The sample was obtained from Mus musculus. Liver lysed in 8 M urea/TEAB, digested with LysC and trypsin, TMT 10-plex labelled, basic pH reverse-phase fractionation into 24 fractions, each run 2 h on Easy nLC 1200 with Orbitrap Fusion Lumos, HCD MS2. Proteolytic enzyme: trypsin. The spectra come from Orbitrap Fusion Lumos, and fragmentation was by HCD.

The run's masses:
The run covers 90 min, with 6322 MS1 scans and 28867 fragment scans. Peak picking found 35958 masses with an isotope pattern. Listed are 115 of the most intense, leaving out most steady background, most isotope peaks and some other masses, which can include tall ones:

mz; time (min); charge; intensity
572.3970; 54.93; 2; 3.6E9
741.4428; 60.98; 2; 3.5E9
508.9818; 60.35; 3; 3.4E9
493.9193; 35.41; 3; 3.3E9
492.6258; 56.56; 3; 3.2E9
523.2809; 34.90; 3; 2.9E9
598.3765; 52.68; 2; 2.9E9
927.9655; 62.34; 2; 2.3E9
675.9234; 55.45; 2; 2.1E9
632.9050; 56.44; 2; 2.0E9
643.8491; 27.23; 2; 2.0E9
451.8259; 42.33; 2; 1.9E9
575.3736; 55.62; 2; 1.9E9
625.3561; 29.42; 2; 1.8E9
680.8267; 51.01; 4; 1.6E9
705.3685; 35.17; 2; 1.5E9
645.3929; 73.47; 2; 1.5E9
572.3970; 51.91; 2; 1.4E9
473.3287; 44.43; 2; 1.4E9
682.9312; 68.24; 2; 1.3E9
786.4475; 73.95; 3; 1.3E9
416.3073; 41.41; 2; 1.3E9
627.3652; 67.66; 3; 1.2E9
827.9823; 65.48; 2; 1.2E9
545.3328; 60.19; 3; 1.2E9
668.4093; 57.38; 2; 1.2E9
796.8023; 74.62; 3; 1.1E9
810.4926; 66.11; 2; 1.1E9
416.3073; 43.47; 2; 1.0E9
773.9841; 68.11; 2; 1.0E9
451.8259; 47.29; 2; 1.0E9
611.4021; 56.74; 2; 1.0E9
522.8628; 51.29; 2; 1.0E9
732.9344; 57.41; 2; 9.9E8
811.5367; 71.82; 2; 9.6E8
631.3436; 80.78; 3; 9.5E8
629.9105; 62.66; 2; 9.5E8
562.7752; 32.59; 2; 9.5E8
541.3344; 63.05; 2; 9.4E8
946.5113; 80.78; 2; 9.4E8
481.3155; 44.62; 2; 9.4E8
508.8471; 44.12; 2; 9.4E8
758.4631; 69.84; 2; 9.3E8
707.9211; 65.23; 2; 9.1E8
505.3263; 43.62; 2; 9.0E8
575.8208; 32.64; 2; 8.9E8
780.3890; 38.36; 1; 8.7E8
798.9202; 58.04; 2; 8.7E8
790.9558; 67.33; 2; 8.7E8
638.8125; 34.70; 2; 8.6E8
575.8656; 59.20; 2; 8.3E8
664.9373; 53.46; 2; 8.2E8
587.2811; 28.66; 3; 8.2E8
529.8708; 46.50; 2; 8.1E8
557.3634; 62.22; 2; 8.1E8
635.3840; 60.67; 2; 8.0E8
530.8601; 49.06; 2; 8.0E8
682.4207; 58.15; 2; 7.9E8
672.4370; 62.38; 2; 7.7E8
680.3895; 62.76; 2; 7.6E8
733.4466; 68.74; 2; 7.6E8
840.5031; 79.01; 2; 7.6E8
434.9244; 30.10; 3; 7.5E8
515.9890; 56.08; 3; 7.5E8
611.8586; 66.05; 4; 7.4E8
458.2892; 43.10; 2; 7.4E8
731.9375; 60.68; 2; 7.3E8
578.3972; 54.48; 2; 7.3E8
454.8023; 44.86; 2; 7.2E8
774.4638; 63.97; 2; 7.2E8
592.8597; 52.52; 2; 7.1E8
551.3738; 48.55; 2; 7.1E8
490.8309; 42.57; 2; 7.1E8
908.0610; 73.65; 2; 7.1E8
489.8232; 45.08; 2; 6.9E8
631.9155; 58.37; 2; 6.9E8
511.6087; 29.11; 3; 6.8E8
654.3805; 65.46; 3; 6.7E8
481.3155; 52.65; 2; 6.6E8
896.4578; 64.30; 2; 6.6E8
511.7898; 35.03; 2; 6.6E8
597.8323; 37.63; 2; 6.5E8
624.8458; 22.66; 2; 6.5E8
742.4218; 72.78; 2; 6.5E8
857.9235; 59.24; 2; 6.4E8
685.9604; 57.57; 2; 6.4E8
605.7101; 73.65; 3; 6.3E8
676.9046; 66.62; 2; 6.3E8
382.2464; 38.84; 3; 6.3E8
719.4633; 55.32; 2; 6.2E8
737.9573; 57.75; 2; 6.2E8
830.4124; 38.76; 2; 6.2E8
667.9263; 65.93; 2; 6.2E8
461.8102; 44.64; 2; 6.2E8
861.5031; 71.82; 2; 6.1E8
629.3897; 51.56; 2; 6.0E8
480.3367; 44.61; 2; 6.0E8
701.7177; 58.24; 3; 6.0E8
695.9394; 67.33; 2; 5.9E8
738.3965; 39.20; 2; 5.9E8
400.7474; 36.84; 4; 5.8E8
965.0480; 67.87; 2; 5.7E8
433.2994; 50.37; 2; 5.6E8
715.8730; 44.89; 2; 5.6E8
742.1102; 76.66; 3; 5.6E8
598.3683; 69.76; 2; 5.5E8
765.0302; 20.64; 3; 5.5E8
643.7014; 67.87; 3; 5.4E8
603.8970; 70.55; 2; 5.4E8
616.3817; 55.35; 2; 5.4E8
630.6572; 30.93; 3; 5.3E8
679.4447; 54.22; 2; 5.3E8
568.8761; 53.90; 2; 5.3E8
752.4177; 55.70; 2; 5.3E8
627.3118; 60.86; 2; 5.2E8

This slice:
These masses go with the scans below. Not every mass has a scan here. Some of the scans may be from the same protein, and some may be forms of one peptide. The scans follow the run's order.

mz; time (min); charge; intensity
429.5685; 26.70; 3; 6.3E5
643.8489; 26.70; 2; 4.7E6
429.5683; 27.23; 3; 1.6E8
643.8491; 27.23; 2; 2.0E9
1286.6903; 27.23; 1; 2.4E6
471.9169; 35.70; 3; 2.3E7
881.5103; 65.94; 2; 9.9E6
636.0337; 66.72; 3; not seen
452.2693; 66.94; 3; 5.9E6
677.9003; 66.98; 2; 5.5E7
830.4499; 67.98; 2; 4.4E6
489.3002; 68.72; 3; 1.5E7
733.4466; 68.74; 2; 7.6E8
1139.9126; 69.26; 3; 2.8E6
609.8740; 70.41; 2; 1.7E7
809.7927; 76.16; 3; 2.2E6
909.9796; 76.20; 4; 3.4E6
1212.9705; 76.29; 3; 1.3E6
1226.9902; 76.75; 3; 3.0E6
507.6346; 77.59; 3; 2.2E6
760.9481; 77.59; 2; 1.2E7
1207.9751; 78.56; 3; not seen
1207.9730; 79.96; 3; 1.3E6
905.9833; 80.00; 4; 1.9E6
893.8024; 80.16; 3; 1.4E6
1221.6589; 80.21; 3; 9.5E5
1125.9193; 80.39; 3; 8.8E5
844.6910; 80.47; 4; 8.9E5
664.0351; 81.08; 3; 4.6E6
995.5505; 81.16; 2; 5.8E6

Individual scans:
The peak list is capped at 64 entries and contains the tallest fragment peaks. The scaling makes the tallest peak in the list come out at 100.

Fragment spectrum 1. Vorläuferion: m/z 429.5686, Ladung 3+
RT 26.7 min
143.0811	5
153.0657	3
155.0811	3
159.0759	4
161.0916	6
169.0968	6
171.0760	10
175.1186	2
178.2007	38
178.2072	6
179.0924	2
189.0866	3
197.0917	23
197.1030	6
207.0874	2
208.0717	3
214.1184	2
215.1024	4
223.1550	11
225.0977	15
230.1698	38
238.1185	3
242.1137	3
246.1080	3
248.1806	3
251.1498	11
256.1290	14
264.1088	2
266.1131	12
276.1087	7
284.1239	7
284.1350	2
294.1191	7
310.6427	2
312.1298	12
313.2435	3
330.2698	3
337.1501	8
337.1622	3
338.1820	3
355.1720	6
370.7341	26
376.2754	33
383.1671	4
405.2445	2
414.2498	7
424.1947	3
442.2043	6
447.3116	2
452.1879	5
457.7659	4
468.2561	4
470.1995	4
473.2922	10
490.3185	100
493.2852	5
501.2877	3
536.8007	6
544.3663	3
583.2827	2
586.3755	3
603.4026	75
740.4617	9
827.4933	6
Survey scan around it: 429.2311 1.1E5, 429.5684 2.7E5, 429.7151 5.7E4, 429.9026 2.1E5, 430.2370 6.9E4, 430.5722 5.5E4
Candidate: (ac)-ATSASSHLNK(tmt)
Match confidence: 99%
From: Glutamine synthetase (Glul, P15105)
Identified fragments:
376.2754 y1
490.3185 y2
603.4026 y3
740.4617 y4
370.7341 y4 2+
827.4933 y5
414.2498 y5 2+
457.7659 y6 2+
493.2852 y7 2+
536.8007 y8 2+
215.1024 b2
473.2922 y2-NH3
586.3755 y3-NH3
405.2445 y5-H2O 2+
197.0917 b2-H2O
284.1239 b3-H2O
159.0759 SA internal
161.0916 TS-CO internal
171.0760 TS-H2O internal
189.0866 TS internal
197.1030 SH-CO internal
207.0874 SH-H2O internal
223.1550 HL-CO internal
225.0977 SH internal
246.1080 SAS internal
251.1498 HL internal
294.1191 SSH-H2O internal
312.1298 SSH internal
338.1820 SHL internal
383.1671 ASSH internal
230.1698 intact tag

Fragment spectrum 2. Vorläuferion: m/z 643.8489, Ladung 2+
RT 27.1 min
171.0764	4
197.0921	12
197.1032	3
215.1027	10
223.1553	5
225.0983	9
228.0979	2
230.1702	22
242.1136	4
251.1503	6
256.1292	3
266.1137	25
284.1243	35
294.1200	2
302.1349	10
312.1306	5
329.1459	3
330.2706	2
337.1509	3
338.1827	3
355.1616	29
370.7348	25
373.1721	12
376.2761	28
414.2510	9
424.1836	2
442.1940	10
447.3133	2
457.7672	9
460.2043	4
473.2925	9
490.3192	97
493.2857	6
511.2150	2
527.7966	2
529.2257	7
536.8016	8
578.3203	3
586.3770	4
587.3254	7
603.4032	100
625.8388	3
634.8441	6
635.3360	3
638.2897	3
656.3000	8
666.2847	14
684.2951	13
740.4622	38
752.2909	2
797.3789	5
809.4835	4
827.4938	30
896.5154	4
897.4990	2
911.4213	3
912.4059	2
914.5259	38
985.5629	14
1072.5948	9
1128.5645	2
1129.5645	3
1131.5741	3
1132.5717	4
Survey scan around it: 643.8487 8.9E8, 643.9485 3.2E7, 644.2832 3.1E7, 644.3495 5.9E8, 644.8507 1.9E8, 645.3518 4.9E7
The same neutral mass as scan 1, at another charge and at about the same time. The peaks in common include that scan's y2, y3, y4, y5, y5 2+, y6 2+, y7 2+ and y8 2+.
Candidate: (ac)-ATSASSHLNK(tmt)
Match confidence: 99%
From: Glutamine synthetase (Glul, P15105)
Identified fragments:
376.2761 y1
490.3192 y2
603.4032 y3
740.4622 y4
827.4938 y5
414.2510 y5 2+
914.5259 y6
457.7672 y6 2+
985.5629 y7
493.2857 y7 2+
1072.5948 y8
536.8016 y8 2+
587.3254 y9 2+
215.1027 b2
302.1349 b3
373.1721 b4
460.2043 b5
684.2951 b7
797.3789 b8
911.4213 b9
473.2925 y2-NH3
586.3770 y3-NH3
809.4835 y5-H2O
896.5154 y6-H2O
897.4990 y6-NH3
527.7966 y8-H2O 2+
578.3203 y9-H2O 2+
197.0921 b2-H2O
284.1243 b3-H2O
355.1616 b4-H2O
442.1940 b5-H2O
529.2257 b6-H2O
666.2847 b7-H2O
656.3000 a7
634.8441 precursor-H2O 2+
635.3360 precursor-NH3 2+
197.1032 SH-CO internal
223.1553 HL-CO internal
225.0983 SH internal
251.1503 HL internal
294.1200 SSH-H2O internal
312.1306 SSH internal
338.1827 SHL internal
230.1702 intact tag

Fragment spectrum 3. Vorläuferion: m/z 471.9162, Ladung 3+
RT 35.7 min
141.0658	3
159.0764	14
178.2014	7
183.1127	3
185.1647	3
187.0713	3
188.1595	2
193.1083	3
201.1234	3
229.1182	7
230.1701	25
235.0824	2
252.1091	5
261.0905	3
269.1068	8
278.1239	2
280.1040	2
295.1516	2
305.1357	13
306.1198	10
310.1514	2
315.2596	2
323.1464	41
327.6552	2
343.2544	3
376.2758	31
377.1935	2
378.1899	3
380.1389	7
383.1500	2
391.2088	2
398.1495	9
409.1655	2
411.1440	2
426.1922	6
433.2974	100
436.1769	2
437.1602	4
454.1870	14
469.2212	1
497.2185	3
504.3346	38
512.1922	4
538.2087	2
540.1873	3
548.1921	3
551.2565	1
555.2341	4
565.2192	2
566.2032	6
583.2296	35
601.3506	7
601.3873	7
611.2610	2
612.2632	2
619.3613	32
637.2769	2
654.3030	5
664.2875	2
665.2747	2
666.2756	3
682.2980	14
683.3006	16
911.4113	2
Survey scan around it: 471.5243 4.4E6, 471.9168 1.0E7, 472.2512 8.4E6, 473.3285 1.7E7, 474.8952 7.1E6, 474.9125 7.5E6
Candidate: ANHMEVLDAGK(tmt)
Match confidence: 99%
From: Purine nucleoside phosphorylase (Pnp, P23492)
Identified fragments:
376.2758 y1
433.2974 y2
504.3346 y3
619.3613 y4
323.1464 b3
454.1870 b4
583.2296 b5
682.2980 b6
601.3506 y4-H2O
305.1357 b3-H2O
306.1198 b3-NH3
436.1769 b4-H2O
437.1602 b4-NH3
565.2192 b5-H2O
566.2032 b5-NH3
664.2875 b6-H2O
665.2747 b6-NH3
295.1516 a3
426.1922 a4
555.2341 a5
654.3030 a6
159.0764 DA-CO internal
187.0713 DA internal
201.1234 EV-CO internal
229.1182 EV internal
252.1091 NH internal
261.0905 ME internal
269.1068 HM internal
380.1389 HME-H2O internal
383.1500 NHM internal
398.1495 HME internal
497.2185 HMEV internal
512.1922 NHME internal
230.1701 intact tag

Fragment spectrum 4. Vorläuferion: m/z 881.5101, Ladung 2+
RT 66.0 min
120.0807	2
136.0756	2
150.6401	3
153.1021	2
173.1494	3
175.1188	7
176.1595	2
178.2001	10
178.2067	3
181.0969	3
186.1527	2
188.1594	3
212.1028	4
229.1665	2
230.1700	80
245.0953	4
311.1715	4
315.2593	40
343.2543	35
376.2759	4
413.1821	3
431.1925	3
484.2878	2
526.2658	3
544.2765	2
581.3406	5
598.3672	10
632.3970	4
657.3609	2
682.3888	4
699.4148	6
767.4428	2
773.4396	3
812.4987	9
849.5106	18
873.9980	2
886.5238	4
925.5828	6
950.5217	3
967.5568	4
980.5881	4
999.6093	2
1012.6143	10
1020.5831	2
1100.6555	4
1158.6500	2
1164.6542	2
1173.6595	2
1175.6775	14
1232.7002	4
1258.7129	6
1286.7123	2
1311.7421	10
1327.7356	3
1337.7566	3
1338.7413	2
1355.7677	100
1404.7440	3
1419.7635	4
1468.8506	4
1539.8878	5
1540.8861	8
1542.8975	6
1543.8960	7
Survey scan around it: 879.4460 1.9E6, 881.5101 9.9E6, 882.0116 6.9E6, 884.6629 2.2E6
Candidate: (tmt)-IPM(ox)YSIITPNVLR
Match confidence: 98%
From: Complement C3 (C3, P01027)
Identified fragments:
175.1188 y1
598.3672 y5
699.4148 y6
812.4987 y7
925.5828 y8
1012.6143 y9
1175.6775 y10
1419.7635 y12
343.2543 b1
950.5217 b6
1164.6542 b8
484.2878 y4-NH3
581.3406 y5-NH3
682.3888 y6-NH3
1158.6500 y10-NH3
1258.7129 y11-CH4SO
1355.7677 y12-CH4SO
773.4396 b5-CH4SO
886.5238 b6-CH4SO
999.6093 b7-CH4SO
1100.6555 b8-CH4SO
1311.7421 b10-CH4SO
315.2593 a1
849.5106 precursor-CH4SO 2+
311.1715 PNV internal
136.0756 imm Y
230.1700 intact tag

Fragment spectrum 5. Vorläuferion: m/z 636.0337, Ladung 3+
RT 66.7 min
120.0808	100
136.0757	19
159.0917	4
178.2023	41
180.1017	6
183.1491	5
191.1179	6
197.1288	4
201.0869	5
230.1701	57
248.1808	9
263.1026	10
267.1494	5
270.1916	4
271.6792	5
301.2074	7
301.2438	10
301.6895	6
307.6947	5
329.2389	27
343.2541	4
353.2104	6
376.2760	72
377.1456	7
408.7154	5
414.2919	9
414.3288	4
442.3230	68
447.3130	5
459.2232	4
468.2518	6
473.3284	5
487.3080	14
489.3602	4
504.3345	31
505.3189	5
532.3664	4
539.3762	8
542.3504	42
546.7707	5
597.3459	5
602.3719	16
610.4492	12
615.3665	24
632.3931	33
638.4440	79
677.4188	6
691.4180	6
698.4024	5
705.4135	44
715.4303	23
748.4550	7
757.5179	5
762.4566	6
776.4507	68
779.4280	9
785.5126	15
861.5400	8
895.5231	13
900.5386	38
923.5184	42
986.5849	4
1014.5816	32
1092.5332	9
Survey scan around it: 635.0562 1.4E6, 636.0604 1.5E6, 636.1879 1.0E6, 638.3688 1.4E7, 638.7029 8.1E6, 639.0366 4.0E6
Candidate: (tmt)-VLPVFDNLM(ox)QQK(tmt)
Match confidence: 99%
From: Cathepsin D (Ctsd, P18242)
Identified fragments:
376.2760 y1
504.3345 y2
632.3931 y3
779.4280 y4
329.2389 b1
442.3230 b2
539.3762 b3
638.4440 b4
785.5126 b5
900.5386 b6
1014.5816 b7
487.3080 y2-NH3
615.3665 y3-NH3
715.4303 y4-CH4SO
301.2438 a1
414.3288 a2
610.4492 a4
757.5179 a5
986.5849 a7
197.1288 PV internal
263.1026 FD internal
377.1456 FDN internal
459.2232 PVFD internal
120.0808 imm F
230.1701 intact tag

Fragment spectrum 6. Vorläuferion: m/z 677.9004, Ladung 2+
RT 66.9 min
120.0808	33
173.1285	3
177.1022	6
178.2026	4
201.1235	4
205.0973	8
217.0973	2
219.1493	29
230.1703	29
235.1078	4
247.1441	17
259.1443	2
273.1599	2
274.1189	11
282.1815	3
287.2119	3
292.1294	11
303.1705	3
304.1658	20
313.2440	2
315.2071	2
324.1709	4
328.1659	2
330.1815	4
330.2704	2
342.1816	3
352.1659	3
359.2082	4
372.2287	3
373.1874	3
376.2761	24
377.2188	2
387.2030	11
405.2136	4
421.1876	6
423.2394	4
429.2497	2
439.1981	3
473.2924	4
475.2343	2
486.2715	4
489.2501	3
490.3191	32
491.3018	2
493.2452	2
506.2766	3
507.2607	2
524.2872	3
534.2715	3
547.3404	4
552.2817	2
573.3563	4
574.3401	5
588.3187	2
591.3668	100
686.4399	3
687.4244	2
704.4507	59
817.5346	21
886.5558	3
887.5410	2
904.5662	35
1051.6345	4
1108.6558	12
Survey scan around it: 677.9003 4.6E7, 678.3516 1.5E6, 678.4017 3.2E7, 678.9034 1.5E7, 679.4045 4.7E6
Candidate: VFGFSLITNK(tmt)
Match confidence: 99%
From: Purine nucleoside phosphorylase (Pnp, P23492)
Identified fragments:
376.2761 y1
490.3191 y2
591.3668 y3
704.4507 y4
817.5346 y5
904.5662 y6
1051.6345 y7
1108.6558 y8
247.1441 b2
304.1658 b3
473.2924 y2-NH3
573.3563 y3-H2O
574.3401 y3-NH3
686.4399 y4-H2O
687.4244 y4-NH3
886.5558 y6-H2O
887.5410 y6-NH3
219.1493 a2
173.1285 SL-CO internal
177.1022 FG-CO internal
201.1235 SL internal
205.0973 FG internal
217.0973 FS-H2O internal
235.1078 FS internal
274.1189 GFS-H2O internal
292.1294 GFS internal
352.1659 FGF internal
405.2136 GFSL internal
439.1981 FGFS internal
120.0808 imm F
230.1703 intact tag

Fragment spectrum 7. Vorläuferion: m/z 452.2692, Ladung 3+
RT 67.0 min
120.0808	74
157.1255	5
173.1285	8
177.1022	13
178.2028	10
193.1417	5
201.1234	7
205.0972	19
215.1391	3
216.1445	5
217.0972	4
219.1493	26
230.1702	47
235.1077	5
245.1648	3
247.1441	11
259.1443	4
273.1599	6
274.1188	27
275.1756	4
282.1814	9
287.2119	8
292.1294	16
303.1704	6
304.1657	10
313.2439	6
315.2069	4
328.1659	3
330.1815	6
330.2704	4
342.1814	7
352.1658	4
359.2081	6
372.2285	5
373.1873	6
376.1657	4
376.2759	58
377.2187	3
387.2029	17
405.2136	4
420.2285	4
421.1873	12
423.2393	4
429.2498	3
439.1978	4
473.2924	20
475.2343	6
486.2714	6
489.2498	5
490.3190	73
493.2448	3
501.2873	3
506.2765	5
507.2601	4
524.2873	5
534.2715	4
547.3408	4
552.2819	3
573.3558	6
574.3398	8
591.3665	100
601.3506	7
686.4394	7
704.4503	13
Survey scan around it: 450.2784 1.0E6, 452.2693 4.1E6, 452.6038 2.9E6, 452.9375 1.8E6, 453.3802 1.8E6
Same neutral mass as scan 6, in a different charge state and at about the same time. The peaks in common include scan 6's b2, b3, y1, y2, y3 and y4.
Candidate: VFGFSLITNK(tmt)
Match confidence: 99%
From: Purine nucleoside phosphorylase (Pnp, P23492)
Identified fragments:
376.2759 y1
490.3190 y2
591.3665 y3
704.4503 y4
247.1441 b2
304.1657 b3
473.2924 y2-NH3
573.3558 y3-H2O
574.3398 y3-NH3
686.4394 y4-H2O
219.1493 a2
173.1285 SL-CO internal
177.1022 FG-CO internal
201.1234 SL internal
205.0972 FG internal
215.1391 IT internal
217.0972 FS-H2O internal
235.1077 FS internal
274.1188 GFS-H2O internal
292.1294 GFS internal
352.1658 FGF internal
405.2136 GFSL internal
439.1978 FGFS internal
120.0808 imm F
230.1702 intact tag

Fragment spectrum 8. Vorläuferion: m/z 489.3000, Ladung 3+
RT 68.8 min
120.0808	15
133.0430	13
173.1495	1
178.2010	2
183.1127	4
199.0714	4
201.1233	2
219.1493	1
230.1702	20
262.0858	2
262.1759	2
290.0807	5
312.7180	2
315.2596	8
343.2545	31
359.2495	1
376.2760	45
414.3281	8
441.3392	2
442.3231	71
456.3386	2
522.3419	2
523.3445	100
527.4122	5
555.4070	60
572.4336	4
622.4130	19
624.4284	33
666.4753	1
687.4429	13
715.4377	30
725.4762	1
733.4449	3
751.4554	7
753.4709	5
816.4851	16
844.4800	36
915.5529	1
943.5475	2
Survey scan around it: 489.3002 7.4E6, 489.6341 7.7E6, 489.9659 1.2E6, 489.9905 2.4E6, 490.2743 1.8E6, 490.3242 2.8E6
Candidate: (tmt)-LVLC(cam)EVFK(tmt)
Match confidence: 99%
From: Glutamine synthetase (Glul, P15105)
Identified fragments:
376.2760 y1
523.3445 y2
262.1759 y2 2+
622.4130 y3
751.4554 y4
343.2545 b1
442.3231 b2
555.4070 b3
715.4377 b4
844.4800 b5
943.5475 b6
359.2495 y1-NH3
733.4449 y4-H2O
315.2596 a1
414.3281 a2
527.4122 a3
687.4429 a4
816.4851 a5
915.5529 a6
262.0858 C(cam)E-CO internal
290.0807 C(cam)E internal
120.0808 imm F
133.0430 imm C(cam)
230.1702 intact tag

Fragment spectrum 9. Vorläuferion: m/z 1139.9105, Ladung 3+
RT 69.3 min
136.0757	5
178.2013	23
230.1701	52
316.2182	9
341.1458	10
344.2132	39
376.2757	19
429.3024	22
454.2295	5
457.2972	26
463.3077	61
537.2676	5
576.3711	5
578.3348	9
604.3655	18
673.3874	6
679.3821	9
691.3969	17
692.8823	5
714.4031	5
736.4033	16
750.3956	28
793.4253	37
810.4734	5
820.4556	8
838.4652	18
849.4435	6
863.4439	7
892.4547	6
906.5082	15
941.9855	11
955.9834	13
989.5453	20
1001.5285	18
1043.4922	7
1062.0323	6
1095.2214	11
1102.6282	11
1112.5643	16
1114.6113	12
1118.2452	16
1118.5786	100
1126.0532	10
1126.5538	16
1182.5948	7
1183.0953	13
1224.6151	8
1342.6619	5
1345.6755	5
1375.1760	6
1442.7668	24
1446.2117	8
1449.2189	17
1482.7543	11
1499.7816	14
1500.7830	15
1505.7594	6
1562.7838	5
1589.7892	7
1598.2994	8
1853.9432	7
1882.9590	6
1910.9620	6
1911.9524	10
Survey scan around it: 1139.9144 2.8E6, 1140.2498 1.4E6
Candidate: (tmt)-NIFSFYLNRDPEGQPGGELM(ox)LGGTDSK(tmt) at M+1
Match confidence: 90%
From: Cathepsin D (Ctsd, P18242)
Identified fragments:
376.2757 y1
463.3077 y2
578.3348 y3
679.3821 y4
736.4033 y5
793.4253 y6
906.5082 y7
344.2132 b1
457.2972 b2
604.3655 b3
691.3969 b4
838.4652 b5
1001.5285 b6
1114.6113 b7
692.8823 b9 2+
1499.7816 b10
750.3956 b10 2+
863.4439 b12 2+
1910.9620 b14
955.9834 b14 2+
1126.0532 b18 2+
1182.5948 b19 2+
989.5453 y8-CH4SO
1102.6282 y9-CH4SO
1442.7668 y13-CH4SO
1853.9432 y17-CH4SO
673.3874 b4-H2O
820.4556 b5-H2O
1482.7543 b10-NH3
316.2182 a1
429.3024 a2
576.3711 a3
810.4734 a5
1882.9590 a14
1118.2452 precursor-CH4SO 3+
341.1458 PGGE internal
454.2295 PGGEL internal
136.0757 imm Y
230.1701 intact tag
1118.5786 precursor-CH4SO 3+ M+1
1126.5538 b18 2+ M+1
1183.0953 b19 2+ M+1
1500.7830 b10 M+1
1911.9524 b14 M+1

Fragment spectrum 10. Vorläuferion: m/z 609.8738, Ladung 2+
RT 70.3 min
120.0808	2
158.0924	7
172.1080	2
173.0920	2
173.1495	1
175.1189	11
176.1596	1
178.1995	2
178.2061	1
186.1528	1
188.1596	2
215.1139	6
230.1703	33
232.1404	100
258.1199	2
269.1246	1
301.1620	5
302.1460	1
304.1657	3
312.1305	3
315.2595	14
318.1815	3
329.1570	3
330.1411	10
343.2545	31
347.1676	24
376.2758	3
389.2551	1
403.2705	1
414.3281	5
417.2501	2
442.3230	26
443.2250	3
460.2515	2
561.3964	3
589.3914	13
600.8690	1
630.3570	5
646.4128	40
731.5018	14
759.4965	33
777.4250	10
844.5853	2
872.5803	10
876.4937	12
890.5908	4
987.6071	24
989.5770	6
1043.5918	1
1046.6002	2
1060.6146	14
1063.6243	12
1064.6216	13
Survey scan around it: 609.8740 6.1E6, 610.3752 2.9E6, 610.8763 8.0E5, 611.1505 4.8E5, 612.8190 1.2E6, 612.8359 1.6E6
Candidate: (tmt)-LVFGLLN(deam)GR
Match confidence: 99%
From: Purine nucleoside phosphorylase (Pnp, P23492)
Identified fragments:
175.1189 y1
232.1404 y2
347.1676 y3
460.2515 y4
630.3570 y6
777.4250 y7
876.4937 y8
343.2545 b1
442.3230 b2
589.3914 b3
646.4128 b4
759.4965 b5
872.5803 b6
987.6071 b7
158.0924 y1-NH3
215.1139 y2-NH3
329.1570 y3-H2O
330.1411 y3-NH3
443.2250 y4-NH3
315.2595 a1
414.3281 a2
561.3964 a3
731.5018 a5
844.5853 a6
600.8690 precursor-H2O 2+
304.1657 VFG internal
318.1815 FGL internal
417.2501 VFGL internal
120.0808 imm F
230.1703 intact tag

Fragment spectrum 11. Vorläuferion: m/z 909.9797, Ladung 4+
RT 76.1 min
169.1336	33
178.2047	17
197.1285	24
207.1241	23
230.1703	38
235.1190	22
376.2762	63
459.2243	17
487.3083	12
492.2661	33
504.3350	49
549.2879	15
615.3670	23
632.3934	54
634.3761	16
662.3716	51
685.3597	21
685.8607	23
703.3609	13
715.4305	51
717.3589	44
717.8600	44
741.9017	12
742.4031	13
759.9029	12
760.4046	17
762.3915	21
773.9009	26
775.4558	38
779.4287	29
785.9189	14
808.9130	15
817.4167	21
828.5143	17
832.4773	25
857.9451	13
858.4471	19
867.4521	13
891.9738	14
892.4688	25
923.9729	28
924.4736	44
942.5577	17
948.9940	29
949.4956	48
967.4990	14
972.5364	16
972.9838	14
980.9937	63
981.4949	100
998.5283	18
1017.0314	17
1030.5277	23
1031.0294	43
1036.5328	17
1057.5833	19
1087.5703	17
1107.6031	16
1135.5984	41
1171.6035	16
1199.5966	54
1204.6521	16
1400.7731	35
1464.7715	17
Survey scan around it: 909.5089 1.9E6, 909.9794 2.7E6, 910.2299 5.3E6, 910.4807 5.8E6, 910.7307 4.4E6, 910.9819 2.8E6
Compared with scan 5, the neutral mass is about 1730.81 Da heavier. Shared peaks include scan 5's y1, y2, y3 and y4.
Candidate: (tmt)-FDGILGM(ox)GYPHISVNNVLPVFDNLM(ox)QQK(tmt)
Match confidence: 99%
From: Cathepsin D (Ctsd, P18242)
Identified fragments:
376.2762 y1
504.3350 y2
632.3934 y3
779.4287 y4
1464.7715 y10
1087.5703 y27 3+
492.2661 b2
549.2879 b3
662.3716 b4
775.4558 b5
832.4773 b6
1036.5328 b8
1199.5966 b9
717.3589 b11 2+
773.9009 b12 2+
817.4167 b13 2+
923.9729 b15 2+
980.9937 b16 2+
1030.5277 b17 2+
1135.5984 b19 2+
487.3083 y2-NH3
615.3670 y3-NH3
715.4305 y4-CH4SO
828.5143 y5-CH4SO
942.5577 y6-CH4SO
1057.5833 y7-CH4SO
1204.6521 y8-CH4SO
1400.7731 y10-CH4SO
972.5364 b8-CH4SO
857.9451 b14-H2O 2+
634.3761 a4
1171.6035 a9
169.1336 PV-CO internal
197.1285 PV internal
207.1241 PH-CO internal
235.1190 PH internal
459.2243 PVFD internal
230.1703 intact tag
717.8600 b11 2+ M+1
858.4471 b14-H2O 2+ M+1
924.4736 b15 2+ M+1
981.4949 b16 2+ M+1
1031.0294 b17 2+ M+1

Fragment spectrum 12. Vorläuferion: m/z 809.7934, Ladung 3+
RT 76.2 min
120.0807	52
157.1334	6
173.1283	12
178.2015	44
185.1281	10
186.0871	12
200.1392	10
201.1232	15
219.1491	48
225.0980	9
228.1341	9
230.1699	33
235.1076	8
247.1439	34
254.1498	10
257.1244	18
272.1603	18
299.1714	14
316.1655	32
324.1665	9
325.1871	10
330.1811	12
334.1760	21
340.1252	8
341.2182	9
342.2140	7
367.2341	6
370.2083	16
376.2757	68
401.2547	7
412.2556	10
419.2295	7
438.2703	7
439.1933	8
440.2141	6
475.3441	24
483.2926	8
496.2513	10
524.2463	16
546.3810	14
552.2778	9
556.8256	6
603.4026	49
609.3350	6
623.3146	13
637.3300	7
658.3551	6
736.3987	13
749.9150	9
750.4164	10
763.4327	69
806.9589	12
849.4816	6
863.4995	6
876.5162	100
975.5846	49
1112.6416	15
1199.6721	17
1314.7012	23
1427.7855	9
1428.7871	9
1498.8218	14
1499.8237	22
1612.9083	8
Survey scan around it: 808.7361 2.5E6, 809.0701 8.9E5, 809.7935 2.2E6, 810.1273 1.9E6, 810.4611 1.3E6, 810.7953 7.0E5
Candidate: VFSLAANLIAIDSHVLC(cam)GAVK(tmt)
Match confidence: 99%
From: Complement C3 (C3, P01027)
Identified fragments:
376.2757 y1
475.3441 y2
546.3810 y3
603.4026 y4
763.4327 y5
876.5162 y6
975.5846 y7
1112.6416 y8
556.8256 y8 2+
1199.6721 y9
1314.7012 y10
1427.7855 y11
1498.8218 y12
749.9150 y12 2+
247.1439 b2
334.1760 b3
316.1655 b3-H2O
219.1491 a2
157.1334 LA-CO internal
173.1283 SL-CO internal
185.1281 LA internal
186.0871 AN internal
200.1392 NL-CO internal
201.1232 SL internal
225.0980 SH internal
228.1341 NL internal
235.1076 FS internal
254.1498 SLA-H2O internal
257.1244 AAN internal
272.1603 SLA internal
299.1714 ANL internal
324.1665 SHV internal
340.1252 DSH internal
341.2182 NLI internal
370.2083 LAAN internal
412.2556 ANLI internal
419.2295 FSLA internal
439.1933 DSHV internal
120.0807 imm F
230.1699 intact tag
750.4164 y12 2+ M+1
1428.7871 y11 M+1
1499.8237 y12 M+1

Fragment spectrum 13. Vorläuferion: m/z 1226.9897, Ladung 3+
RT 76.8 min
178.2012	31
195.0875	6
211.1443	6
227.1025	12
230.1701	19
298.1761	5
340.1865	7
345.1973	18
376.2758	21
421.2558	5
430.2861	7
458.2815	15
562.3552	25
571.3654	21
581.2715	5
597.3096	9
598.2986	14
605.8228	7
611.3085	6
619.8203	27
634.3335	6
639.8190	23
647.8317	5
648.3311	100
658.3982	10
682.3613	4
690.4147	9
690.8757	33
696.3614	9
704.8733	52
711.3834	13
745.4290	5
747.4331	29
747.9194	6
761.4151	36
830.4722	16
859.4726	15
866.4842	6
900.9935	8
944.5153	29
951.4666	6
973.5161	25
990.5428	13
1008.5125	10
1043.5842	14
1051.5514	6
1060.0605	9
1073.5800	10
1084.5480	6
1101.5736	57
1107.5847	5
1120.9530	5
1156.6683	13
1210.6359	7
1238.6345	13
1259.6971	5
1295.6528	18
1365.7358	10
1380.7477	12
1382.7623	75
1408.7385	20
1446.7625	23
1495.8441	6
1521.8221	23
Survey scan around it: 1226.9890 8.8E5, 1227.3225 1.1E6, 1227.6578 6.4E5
Candidate: (tmt)-DILSSNNQHGILPLSWNIPELVNM(ox)GQWK(tmt) at M+1
Match confidence: 99%
From: Complement C3 (C3, P01027)
Identified fragments:
376.2758 y1
562.3552 y2
690.4147 y3
747.4331 y4
1008.5125 y6
1107.5847 y7
1446.7625 y10
345.1973 b1
458.2815 b2
571.3654 b3
658.3982 b4
745.4290 b5
859.4726 b6
973.5161 b7
1101.5736 b8
1238.6345 b9
619.8203 b9 2+
1295.6528 b10
648.3311 b10 2+
1408.7385 b11
704.8733 b11 2+
1521.8221 b12
761.4151 b12 2+
866.4842 b14 2+
1060.0605 b17 2+
830.4722 y5-CH4SO
944.5153 y6-CH4SO
1043.5842 y7-CH4SO
1156.6683 y8-CH4SO
1382.7623 y10-CH4SO
1495.8441 y11-CH4SO
1084.5480 b8-NH3
611.3085 b9-NH3 2+
639.8190 b10-NH3 2+
696.3614 b11-NH3 2+
900.9935 b15-H2O 2+
1051.5514 b17-NH3 2+
430.2861 a2
1073.5800 a8
1210.6359 a9
1380.7477 a11
195.0875 HG internal
211.1443 LP internal
227.1025 PE internal
298.1761 PLS internal
340.1865 IPE internal
421.2558 HGIL internal
598.2986 PLSWN internal
711.3834 PLSWNI internal
230.1701 intact tag

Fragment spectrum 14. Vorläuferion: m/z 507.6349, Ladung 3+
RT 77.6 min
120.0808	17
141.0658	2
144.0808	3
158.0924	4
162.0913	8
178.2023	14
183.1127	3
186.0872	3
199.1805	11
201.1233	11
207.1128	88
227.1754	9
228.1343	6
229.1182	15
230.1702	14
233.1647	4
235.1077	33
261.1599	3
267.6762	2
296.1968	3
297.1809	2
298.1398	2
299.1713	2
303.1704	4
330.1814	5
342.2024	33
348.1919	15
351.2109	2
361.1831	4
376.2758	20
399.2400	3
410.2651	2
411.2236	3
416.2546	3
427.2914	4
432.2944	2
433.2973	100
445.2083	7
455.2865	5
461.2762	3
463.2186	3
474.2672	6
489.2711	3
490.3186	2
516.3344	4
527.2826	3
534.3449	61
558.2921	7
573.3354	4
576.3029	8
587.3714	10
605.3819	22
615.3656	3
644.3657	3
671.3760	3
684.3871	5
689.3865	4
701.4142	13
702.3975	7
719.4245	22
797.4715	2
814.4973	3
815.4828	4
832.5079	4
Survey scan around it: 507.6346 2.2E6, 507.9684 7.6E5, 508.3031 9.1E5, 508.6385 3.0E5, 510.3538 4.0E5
Candidate: SFLLDLLNATGK(tmt)
Match confidence: 99%
From: ATP-dependent RNA helicase DDX3X (Ddx3x, Q62167) (or a close relative)
Identified fragments:
376.2758 y1
433.2973 y2
534.3449 y3
267.6762 y3 2+
605.3819 y4
719.4245 y5
832.5079 y6
235.1077 b2
348.1919 b3
461.2762 b4
576.3029 b5
689.3865 b6
516.3344 y3-H2O
587.3714 y4-H2O
701.4142 y5-H2O
702.3975 y5-NH3
351.2109 y5-H2O 2+
814.4973 y6-H2O
815.4828 y6-NH3
330.1814 b3-H2O
558.2921 b5-H2O
671.3760 b6-H2O
207.1128 a2
158.0924 NA-CO internal
186.0872 NA internal
199.1805 LL-CO internal
201.1233 LD-CO internal
227.1754 LL internal
228.1343 LN internal
229.1182 LD internal
233.1647 FL-CO internal
261.1599 FL internal
299.1713 LNA internal
342.2024 LLD internal
455.2865 LLDL internal
489.2711 FLLD internal
120.0808 imm F
230.1702 intact tag

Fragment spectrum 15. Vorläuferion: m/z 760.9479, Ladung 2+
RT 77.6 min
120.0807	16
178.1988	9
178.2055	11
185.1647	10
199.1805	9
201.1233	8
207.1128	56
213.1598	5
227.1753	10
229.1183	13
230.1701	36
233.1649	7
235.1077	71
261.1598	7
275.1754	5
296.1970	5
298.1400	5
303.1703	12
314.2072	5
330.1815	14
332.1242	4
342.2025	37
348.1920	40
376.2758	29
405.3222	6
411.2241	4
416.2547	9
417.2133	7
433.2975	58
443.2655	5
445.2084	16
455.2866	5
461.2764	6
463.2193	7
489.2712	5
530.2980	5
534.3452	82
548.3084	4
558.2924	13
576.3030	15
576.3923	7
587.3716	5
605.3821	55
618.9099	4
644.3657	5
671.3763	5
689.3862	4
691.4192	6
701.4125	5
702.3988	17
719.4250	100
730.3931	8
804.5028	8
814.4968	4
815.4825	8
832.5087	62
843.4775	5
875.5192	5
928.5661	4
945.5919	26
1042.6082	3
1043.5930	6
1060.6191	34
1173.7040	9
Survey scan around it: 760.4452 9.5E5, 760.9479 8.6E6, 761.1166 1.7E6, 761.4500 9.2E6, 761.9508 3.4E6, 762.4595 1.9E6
Same neutral mass as scan 14, in a different charge state and at about the same time. Shared peaks include scan 14's b5, b6, y1, y2, y3, y4, y5 and y6.
Candidate: SFLLDLLNATGK(tmt)
Match confidence: 99%
From: ATP-dependent RNA helicase DDX3X (Ddx3x, Q62167) (or a close relative)
Identified fragments:
376.2758 y1
433.2975 y2
534.3452 y3
605.3821 y4
719.4250 y5
832.5087 y6
945.5919 y7
1060.6191 y8
1173.7040 y9
235.1077 b2
348.1920 b3
461.2764 b4
576.3030 b5
689.3862 b6
587.3716 y4-H2O
701.4125 y5-H2O
702.3988 y5-NH3
814.4968 y6-H2O
815.4825 y6-NH3
928.5661 y7-NH3
1042.6082 y8-H2O
1043.5930 y8-NH3
330.1815 b3-H2O
443.2655 b4-H2O
558.2924 b5-H2O
671.3763 b6-H2O
207.1128 a2
548.3084 a5
199.1805 LL-CO internal
201.1233 LD-CO internal
227.1753 LL internal
229.1183 LD internal
233.1649 FL-CO internal
261.1598 FL internal
342.2025 LLD internal
455.2866 LLDL internal
489.2712 FLLD internal
120.0807 imm F
230.1701 intact tag

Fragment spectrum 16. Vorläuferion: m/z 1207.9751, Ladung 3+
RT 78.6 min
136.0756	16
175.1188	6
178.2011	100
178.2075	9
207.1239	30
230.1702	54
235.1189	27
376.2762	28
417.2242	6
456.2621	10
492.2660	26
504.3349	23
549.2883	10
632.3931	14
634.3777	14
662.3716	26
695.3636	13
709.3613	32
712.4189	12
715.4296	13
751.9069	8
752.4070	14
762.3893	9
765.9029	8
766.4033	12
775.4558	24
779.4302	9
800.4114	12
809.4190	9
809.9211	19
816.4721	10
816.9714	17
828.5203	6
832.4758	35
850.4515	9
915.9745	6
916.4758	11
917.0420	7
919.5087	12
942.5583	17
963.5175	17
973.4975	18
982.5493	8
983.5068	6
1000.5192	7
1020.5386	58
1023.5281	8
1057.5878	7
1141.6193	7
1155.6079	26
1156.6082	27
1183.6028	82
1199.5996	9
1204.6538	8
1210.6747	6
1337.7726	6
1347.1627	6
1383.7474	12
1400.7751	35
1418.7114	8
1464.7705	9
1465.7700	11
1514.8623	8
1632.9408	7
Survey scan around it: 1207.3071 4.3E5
Candidate: (tmt)-FDGILGMGYPHISVNNVLPVFDNLM(ox)QQK(tmt) at M+1
Match confidence: 95%
From: Cathepsin D (Ctsd, P18242)
Identified fragments:
376.2762 y1
504.3349 y2
632.3931 y3
779.4302 y4
1464.7705 y10
492.2660 b2
549.2883 b3
662.3716 b4
775.4558 b5
832.4758 b6
963.5175 b7
1020.5386 b8
1183.6028 b9
709.3613 b11 2+
765.9029 b12 2+
809.4190 b13 2+
915.9745 b15 2+
715.4296 y4-CH4SO
828.5203 y5-CH4SO
942.5583 y6-CH4SO
1057.5878 y7-CH4SO
1204.6538 y8-CH4SO
1400.7751 y10-CH4SO
800.4114 b13-H2O 2+
634.3777 a4
1155.6079 a9
207.1239 PH-CO internal
235.1189 PH internal
136.0756 imm Y
230.1702 intact tag
766.4033 b12 2+ M+1
809.9211 b13 2+ M+1
916.4758 b15 2+ M+1
1156.6082 a9 M+1
1465.7700 y10 M+1

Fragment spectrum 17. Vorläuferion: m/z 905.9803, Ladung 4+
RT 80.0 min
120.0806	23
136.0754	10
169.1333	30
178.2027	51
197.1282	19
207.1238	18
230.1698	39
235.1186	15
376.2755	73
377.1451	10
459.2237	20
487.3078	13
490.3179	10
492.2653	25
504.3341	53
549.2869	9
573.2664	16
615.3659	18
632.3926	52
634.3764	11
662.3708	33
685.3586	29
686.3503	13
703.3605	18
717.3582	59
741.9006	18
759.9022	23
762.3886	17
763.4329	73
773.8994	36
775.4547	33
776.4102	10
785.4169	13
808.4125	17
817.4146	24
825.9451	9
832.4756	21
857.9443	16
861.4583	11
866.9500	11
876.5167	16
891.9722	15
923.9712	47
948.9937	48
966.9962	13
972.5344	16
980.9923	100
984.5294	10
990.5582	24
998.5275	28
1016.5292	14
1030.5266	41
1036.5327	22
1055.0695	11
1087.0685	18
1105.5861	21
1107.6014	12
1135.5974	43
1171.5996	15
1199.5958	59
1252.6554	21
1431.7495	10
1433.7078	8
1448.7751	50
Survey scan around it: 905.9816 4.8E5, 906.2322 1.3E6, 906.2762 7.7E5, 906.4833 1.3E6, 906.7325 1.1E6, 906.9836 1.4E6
Against scan 11, the neutral mass is about 16.00 Da lighter. The peaks in common include scan 11's b13 2+, b15 2+, b16 2+, b17 2+, b19 2+, y1, y2 and y3. Moved by the same mass: scan 11's y4 to 763.4329, y10 to 1448.7751.
Candidate: (tmt)-FDGILGM(ox)GYPHISVNNVLPVFDNLMQQK(tmt)
Match confidence: 99%
From: Cathepsin D (Ctsd, P18242)
Identified fragments:
376.2755 y1
504.3341 y2
632.3926 y3
763.4329 y4
876.5167 y5
990.5582 y6
1105.5861 y7
1252.6554 y8
1448.7751 y10
492.2653 b2
549.2869 b3
662.3708 b4
775.4547 b5
832.4756 b6
1036.5327 b8
1199.5958 b9
1433.7078 b11
717.3582 b11 2+
773.8994 b12 2+
817.4146 b13 2+
866.9500 b14 2+
923.9712 b15 2+
980.9923 b16 2+
1030.5266 b17 2+
1087.0685 b18 2+
1135.5974 b19 2+
487.3078 y2-NH3
615.3659 y3-NH3
1431.7495 y10-NH3
972.5344 b8-CH4SO
808.4125 b13-H2O 2+
857.9443 b14-H2O 2+
634.3764 a4
1171.5996 a9
169.1333 PV-CO internal
197.1282 PV internal
207.1238 PH-CO internal
235.1186 PH internal
377.1451 FDN internal
459.2237 PVFD internal
573.2664 PVFDN internal
686.3503 PVFDNL internal
120.0806 imm F
136.0754 imm Y
230.1698 intact tag

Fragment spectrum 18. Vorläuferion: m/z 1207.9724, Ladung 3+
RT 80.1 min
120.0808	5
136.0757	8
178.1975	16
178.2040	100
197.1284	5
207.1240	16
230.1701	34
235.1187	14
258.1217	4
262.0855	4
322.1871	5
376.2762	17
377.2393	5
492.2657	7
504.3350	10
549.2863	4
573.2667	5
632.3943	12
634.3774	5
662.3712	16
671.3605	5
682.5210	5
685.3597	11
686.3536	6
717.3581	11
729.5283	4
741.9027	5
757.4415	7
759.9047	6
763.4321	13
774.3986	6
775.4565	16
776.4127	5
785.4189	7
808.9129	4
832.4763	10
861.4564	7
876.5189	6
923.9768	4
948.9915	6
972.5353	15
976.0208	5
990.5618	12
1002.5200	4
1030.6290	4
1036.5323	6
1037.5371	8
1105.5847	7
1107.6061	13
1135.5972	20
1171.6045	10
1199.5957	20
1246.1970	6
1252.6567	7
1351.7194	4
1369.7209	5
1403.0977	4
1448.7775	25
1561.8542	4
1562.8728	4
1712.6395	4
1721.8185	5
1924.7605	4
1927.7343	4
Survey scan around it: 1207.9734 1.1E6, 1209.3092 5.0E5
Candidate: (tmt)-FDGILGM(ox)GYPHISVNNVLPVFDNLMQQK(tmt) at M+1
Match confidence: 99%
From: Cathepsin D (Ctsd, P18242)
Identified fragments:
376.2762 y1
504.3350 y2
632.3943 y3
763.4321 y4
876.5189 y5
990.5618 y6
1105.5847 y7
1252.6567 y8
1351.7194 y9
1448.7775 y10
1561.8542 y11
377.2393 b1
492.2657 b2
549.2863 b3
662.3712 b4
775.4565 b5
832.4763 b6
1036.5323 b8
1199.5957 b9
717.3581 b11 2+
923.9768 b15 2+
1135.5972 b19 2+
757.4415 b5-H2O
972.5353 b8-CH4SO
634.3774 a4
1171.6045 a9
197.1284 PV internal
207.1240 PH-CO internal
235.1187 PH internal
262.0855 GM(ox)G internal
573.2667 PVFDN internal
686.3536 PVFDNL internal
120.0808 imm F
136.0757 imm Y
230.1701 intact tag
1037.5371 b8 M+1

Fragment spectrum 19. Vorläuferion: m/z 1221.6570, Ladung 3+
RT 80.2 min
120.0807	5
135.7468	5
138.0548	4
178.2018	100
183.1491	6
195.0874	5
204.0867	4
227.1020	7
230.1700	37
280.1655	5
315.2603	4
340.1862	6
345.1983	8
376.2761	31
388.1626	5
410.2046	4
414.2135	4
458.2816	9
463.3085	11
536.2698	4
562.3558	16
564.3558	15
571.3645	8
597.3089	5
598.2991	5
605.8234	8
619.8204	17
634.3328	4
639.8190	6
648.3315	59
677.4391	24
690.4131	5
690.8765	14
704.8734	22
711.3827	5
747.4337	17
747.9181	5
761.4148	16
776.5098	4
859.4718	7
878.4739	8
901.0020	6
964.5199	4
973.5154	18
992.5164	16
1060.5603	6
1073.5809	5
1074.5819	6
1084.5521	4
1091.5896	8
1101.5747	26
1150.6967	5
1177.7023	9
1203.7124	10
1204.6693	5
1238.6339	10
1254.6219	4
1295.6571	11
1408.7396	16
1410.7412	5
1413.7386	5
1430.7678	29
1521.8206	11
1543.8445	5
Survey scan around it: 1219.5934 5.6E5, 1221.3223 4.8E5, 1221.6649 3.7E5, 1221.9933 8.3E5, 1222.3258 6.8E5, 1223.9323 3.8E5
Candidate: (tmt)-DILSSNNQHGILPLSWNIPELVNMGQWK(tmt) at M+1
Match confidence: 90%
Other contenders: (tmt)-DILSSNNQHGILPLSWN(deam)IPELVNMGQWK(tmt) (prob. 10%)
Either deamidation, or the instrument picked a heavier isotope.
From: Complement C3 (C3, P01027)
Identified fragments, assuming the first:
376.2761 y1
562.3558 y2
690.4131 y3
747.4337 y4
878.4739 y5
992.5164 y6
1091.5896 y7
1204.6693 y8
1430.7678 y10
1543.8445 y11
345.1983 b1
458.2816 b2
571.3645 b3
859.4718 b6
973.5154 b7
1101.5747 b8
1238.6339 b9
619.8204 b9 2+
1295.6571 b10
648.3315 b10 2+
1408.7396 b11
704.8734 b11 2+
1521.8206 b12
761.4148 b12 2+
1413.7386 y10-NH3
1084.5521 b8-NH3
639.8190 b10-NH3 2+
901.0020 b15-H2O 2+
1073.5809 a8
195.0874 HG internal
227.1020 PE internal
340.1862 IPE internal
388.1626 SWN internal
414.2135 WNI internal
598.2991 PLSWN internal
711.3827 PLSWNI internal
230.1700 intact tag
1074.5819 a8 M+1

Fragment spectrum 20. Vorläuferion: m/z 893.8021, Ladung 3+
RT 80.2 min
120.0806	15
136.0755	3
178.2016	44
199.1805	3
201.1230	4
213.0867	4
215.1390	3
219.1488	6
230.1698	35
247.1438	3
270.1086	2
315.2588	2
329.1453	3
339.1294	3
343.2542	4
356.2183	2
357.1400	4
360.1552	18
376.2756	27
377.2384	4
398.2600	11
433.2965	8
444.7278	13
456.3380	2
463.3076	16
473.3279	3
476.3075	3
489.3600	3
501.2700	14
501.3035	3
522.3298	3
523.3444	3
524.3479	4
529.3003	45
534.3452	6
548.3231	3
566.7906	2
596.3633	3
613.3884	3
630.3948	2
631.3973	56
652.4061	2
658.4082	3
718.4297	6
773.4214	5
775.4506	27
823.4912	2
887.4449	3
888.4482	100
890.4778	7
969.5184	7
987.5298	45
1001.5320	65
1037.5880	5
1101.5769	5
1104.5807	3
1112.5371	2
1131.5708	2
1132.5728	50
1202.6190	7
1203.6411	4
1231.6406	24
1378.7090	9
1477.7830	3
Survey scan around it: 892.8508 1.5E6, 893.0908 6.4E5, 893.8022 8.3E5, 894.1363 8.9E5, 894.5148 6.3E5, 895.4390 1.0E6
Candidate: (tmt)-PAMPFDLMVFVTNPDGSPASK(tmt)
Match confidence: 99%
From: Complement C3 (C3, P01027)
Identified fragments:
376.2756 y1
463.3076 y2
534.3452 y3
631.3973 y4
718.4297 y5
775.4506 y6
890.4778 y7
987.5298 y8
1101.5769 y9
1202.6190 y10
398.2600 b2
529.3003 b3
773.4214 b5
888.4482 b6
1001.5320 b7
1132.5728 b8
1231.6406 b9
1378.7090 b10
1477.7830 b11
613.3884 y4-H2O
969.5184 y8-H2O
501.3035 a3
1104.5807 a8
1203.6411 a9
201.1230 VT internal
213.0867 PD internal
219.1488 VF-CO internal
247.1438 VF internal
270.1086 PDG internal
357.1400 PDGS internal
360.1552 PFD internal
120.0806 imm F
230.1698 intact tag

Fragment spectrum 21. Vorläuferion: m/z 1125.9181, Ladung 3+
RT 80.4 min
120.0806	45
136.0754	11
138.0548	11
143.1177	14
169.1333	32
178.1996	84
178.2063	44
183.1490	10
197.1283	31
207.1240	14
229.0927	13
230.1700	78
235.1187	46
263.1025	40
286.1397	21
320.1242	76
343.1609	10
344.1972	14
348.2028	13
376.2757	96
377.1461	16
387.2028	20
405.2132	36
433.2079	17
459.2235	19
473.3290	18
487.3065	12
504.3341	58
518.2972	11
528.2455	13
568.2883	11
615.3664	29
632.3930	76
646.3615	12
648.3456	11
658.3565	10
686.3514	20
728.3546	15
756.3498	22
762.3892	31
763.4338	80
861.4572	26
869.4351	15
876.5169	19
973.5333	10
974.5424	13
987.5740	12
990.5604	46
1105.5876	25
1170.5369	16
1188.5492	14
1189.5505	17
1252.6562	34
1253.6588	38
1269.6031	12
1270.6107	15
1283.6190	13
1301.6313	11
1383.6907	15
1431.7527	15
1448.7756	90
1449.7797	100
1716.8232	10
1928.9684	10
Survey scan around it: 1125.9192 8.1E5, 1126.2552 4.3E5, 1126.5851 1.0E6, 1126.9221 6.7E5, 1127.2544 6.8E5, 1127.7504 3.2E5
Relative to scan 17, the neutral mass is about 245.16 Da lighter. Shared peaks include scan 17's y2, y3, y4, y5, y6, y7, y8 and y10. Moved by the same mass: scan 17's b11 to 1188.5492.
Candidate: FDGILGMGYPHISVNNVLPVFDNLMQQK(tmt)
Match confidence: 99%
From: Cathepsin D (Ctsd, P18242)
Identified fragments:
376.2757 y1
504.3341 y2
632.3930 y3
763.4338 y4
876.5169 y5
990.5604 y6
1105.5876 y7
1252.6562 y8
1448.7756 y10
263.1025 b2
320.1242 b3
433.2079 b4
1188.5492 b11
1301.6313 b12
487.3065 y2-NH3
615.3664 y3-NH3
973.5333 y6-NH3
1431.7527 y10-NH3
1170.5369 b11-H2O
1283.6190 b12-H2O
405.2132 a4
169.1333 PV-CO internal
197.1283 PV internal
207.1240 PH-CO internal
229.0927 NN internal
235.1187 PH internal
286.1397 DGI internal
343.1609 DNL internal
344.1972 PVF internal
348.2028 PHI internal
377.1461 FDN internal
459.2235 PVFD internal
648.3456 PHISVN internal
686.3514 PVFDNL internal
120.0806 imm F
136.0754 imm Y
230.1700 intact tag
1189.5505 b11 M+1
1253.6588 y8 M+1
1449.7797 y10 M+1

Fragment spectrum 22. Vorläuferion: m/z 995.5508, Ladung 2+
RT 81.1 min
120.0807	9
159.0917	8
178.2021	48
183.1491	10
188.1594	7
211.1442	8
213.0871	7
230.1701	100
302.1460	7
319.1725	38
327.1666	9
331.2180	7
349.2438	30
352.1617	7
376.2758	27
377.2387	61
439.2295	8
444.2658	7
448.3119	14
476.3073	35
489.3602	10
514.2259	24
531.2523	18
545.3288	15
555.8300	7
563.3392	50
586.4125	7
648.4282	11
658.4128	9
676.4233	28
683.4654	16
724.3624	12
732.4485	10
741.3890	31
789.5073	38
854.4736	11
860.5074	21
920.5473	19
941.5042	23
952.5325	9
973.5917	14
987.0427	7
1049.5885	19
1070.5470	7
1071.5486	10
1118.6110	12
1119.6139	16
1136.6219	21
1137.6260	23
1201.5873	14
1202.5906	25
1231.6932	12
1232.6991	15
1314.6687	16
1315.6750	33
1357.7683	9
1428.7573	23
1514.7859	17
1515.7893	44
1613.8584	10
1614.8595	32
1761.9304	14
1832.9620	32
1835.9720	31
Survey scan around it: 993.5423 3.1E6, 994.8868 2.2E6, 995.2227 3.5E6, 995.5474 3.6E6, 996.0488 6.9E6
Candidate: (tmt)-FVSILMESIPLPDRGS
Match confidence: 99%
From: Purine nucleoside phosphorylase (Pnp, P23492)
Identified fragments:
319.1725 y3
531.2523 y5
741.3890 y7
854.4736 y8
941.5042 y9
1070.5470 y10
1201.5873 y11
1314.6687 y12
1514.7859 y14
1613.8584 y15
377.2387 b1
476.3073 b2
563.3392 b3
676.4233 b4
789.5073 b5
920.5473 b6
1049.5885 b7
1136.6219 b8
302.1460 y3-NH3
514.2259 y5-NH3
724.3624 y7-NH3
545.3288 b3-H2O
658.4128 b4-H2O
1118.6110 b8-H2O
1231.6932 b9-H2O
349.2438 a1
448.3119 a2
648.4282 a4
987.0427 precursor-NH3 2+
183.1491 IP-CO internal
211.1442 IP internal
213.0871 PD internal
120.0807 imm F
230.1701 intact tag
1119.6139 b8-H2O M+1
1137.6260 b8 M+1
1232.6991 b9-H2O M+1

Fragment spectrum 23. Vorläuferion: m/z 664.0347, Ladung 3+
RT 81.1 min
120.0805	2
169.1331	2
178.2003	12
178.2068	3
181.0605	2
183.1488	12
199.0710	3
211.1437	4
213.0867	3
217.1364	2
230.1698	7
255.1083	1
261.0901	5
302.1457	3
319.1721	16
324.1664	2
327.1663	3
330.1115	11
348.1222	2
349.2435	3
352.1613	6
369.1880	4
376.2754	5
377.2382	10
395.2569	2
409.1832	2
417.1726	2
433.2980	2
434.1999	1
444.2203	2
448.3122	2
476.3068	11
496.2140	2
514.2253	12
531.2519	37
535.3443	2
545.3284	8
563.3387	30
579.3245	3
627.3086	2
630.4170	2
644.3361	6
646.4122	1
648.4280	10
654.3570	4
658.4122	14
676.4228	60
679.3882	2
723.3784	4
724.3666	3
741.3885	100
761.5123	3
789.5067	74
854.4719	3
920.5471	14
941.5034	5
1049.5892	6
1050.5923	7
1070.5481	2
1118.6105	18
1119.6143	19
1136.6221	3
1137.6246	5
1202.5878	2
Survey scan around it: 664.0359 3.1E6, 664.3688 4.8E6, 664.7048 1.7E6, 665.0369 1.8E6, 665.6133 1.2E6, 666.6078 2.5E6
Same neutral mass as scan 22, at another charge and at about the same time. The peaks in common include that scan's b7, b8, y3, y5, y7, y8, y9 and y10.
Candidate: (tmt)-FVSILMESIPLPDRGS
Match confidence: 99%
From: Purine nucleoside phosphorylase (Pnp, P23492)
Identified fragments:
319.1721 y3
434.1999 y4
531.2519 y5
644.3361 y6
741.3885 y7
854.4719 y8
941.5034 y9
1070.5481 y10
377.2382 b1
476.3068 b2
563.3387 b3
676.4228 b4
789.5067 b5
920.5471 b6
1049.5892 b7
1136.6221 b8
302.1457 y3-NH3
417.1726 y4-NH3
514.2253 y5-NH3
627.3086 y6-NH3
723.3784 y7-H2O
724.3666 y7-NH3
545.3284 b3-H2O
658.4122 b4-H2O
1118.6105 b8-H2O
349.2435 a1
448.3122 a2
535.3443 a3
648.4280 a4
761.5123 a5
183.1488 IP-CO internal
211.1437 IP internal
213.0867 PD internal
261.0901 ME internal
330.1115 MES-H2O internal
348.1222 MES internal
369.1880 PDR internal
579.3245 PLPDR internal
120.0805 imm F
230.1698 intact tag
1050.5923 b7 M+1
1119.6143 b8-H2O M+1
1137.6246 b8 M+1

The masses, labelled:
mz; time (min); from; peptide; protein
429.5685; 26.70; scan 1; (ac)-ATSASSHLNK(tmt); Glul
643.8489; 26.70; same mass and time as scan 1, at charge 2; (ac)-ATSASSHLNK(tmt); Glul
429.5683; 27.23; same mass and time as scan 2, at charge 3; (ac)-ATSASSHLNK(tmt); Glul
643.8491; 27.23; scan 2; (ac)-ATSASSHLNK(tmt); Glul
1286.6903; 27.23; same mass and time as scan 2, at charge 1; (ac)-ATSASSHLNK(tmt); Glul
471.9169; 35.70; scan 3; ANHMEVLDAGK(tmt); Pnp
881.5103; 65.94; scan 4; (tmt)-IPM(ox)YSIITPNVLR; C3
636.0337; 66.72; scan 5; (tmt)-VLPVFDNLM(ox)QQK(tmt); Ctsd
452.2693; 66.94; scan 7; VFGFSLITNK(tmt); Pnp
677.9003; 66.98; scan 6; VFGFSLITNK(tmt); Pnp
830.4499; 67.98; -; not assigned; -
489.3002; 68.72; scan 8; (tmt)-LVLC(cam)EVFK(tmt); Glul
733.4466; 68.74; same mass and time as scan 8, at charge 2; (tmt)-LVLC(cam)EVFK(tmt); Glul
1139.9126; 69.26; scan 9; (tmt)-NIFSFYLNRDPEGQPGGELM(ox)LGGTDSK(tmt) at M+1; Ctsd
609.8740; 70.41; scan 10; (tmt)-LVFGLLN(deam)GR; Pnp
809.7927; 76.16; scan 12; VFSLAANLIAIDSHVLC(cam)GAVK(tmt); C3
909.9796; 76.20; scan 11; (tmt)-FDGILGM(ox)GYPHISVNNVLPVFDNLM(ox)QQK(tmt); Ctsd
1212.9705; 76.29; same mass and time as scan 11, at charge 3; (tmt)-FDGILGM(ox)GYPHISVNNVLPVFDNLM(ox)QQK(tmt); Ctsd
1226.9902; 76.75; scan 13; (tmt)-DILSSNNQHGILPLSWNIPELVNM(ox)GQWK(tmt) at M+1; C3
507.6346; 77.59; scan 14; SFLLDLLNATGK(tmt); Ddx3x (or a close relative)
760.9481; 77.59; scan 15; SFLLDLLNATGK(tmt); Ddx3x (or a close relative)
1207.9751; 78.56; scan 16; (tmt)-FDGILGMGYPHISVNNVLPVFDNLM(ox)QQK(tmt) at M+1; Ctsd
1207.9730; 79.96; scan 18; (tmt)-FDGILGM(ox)GYPHISVNNVLPVFDNLMQQK(tmt) at M+1; Ctsd
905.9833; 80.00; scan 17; (tmt)-FDGILGM(ox)GYPHISVNNVLPVFDNLMQQK(tmt); Ctsd
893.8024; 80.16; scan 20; (tmt)-PAMPFDLMVFVTNPDGSPASK(tmt); C3
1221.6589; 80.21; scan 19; (tmt)-DILSSNNQHGILPLSWNIPELVNMGQWK(tmt) at M+1; C3
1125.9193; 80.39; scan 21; FDGILGMGYPHISVNNVLPVFDNLMQQK(tmt); Ctsd
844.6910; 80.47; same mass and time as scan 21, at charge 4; FDGILGMGYPHISVNNVLPVFDNLMQQK(tmt); Ctsd
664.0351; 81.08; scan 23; (tmt)-FVSILMESIPLPDRGS; Pnp
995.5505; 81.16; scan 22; (tmt)-FVSILMESIPLPDRGS; Pnp

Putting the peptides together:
- Scans 1, 2 and 8: 2 peptides of Glutamine synthetase (Glul, P15105). These scans cover residues 2-11 and 96-103 of its 373 residues.
- Scans 3, 6, 7, 10, 22 and 23: 4 peptides of Purine nucleoside phosphorylase (Pnp, P23492). These scans cover residues 68-76, 235-244, 255-265 and 274-289 of its 289 residues.
- Scans 4, 12, 13, 19 and 20: 4 peptides of Complement C3 (C3, P01027). These scans cover residues 25-37, 179-206, 367-387 and 1085-1105 of its 1663 residues.
- Scans 5, 9, 11, 16, 17, 18 and 21: 3 peptides of Cathepsin D (Ctsd, P18242). These scans cover residues 193-220 and 225-251 of its 410 residues.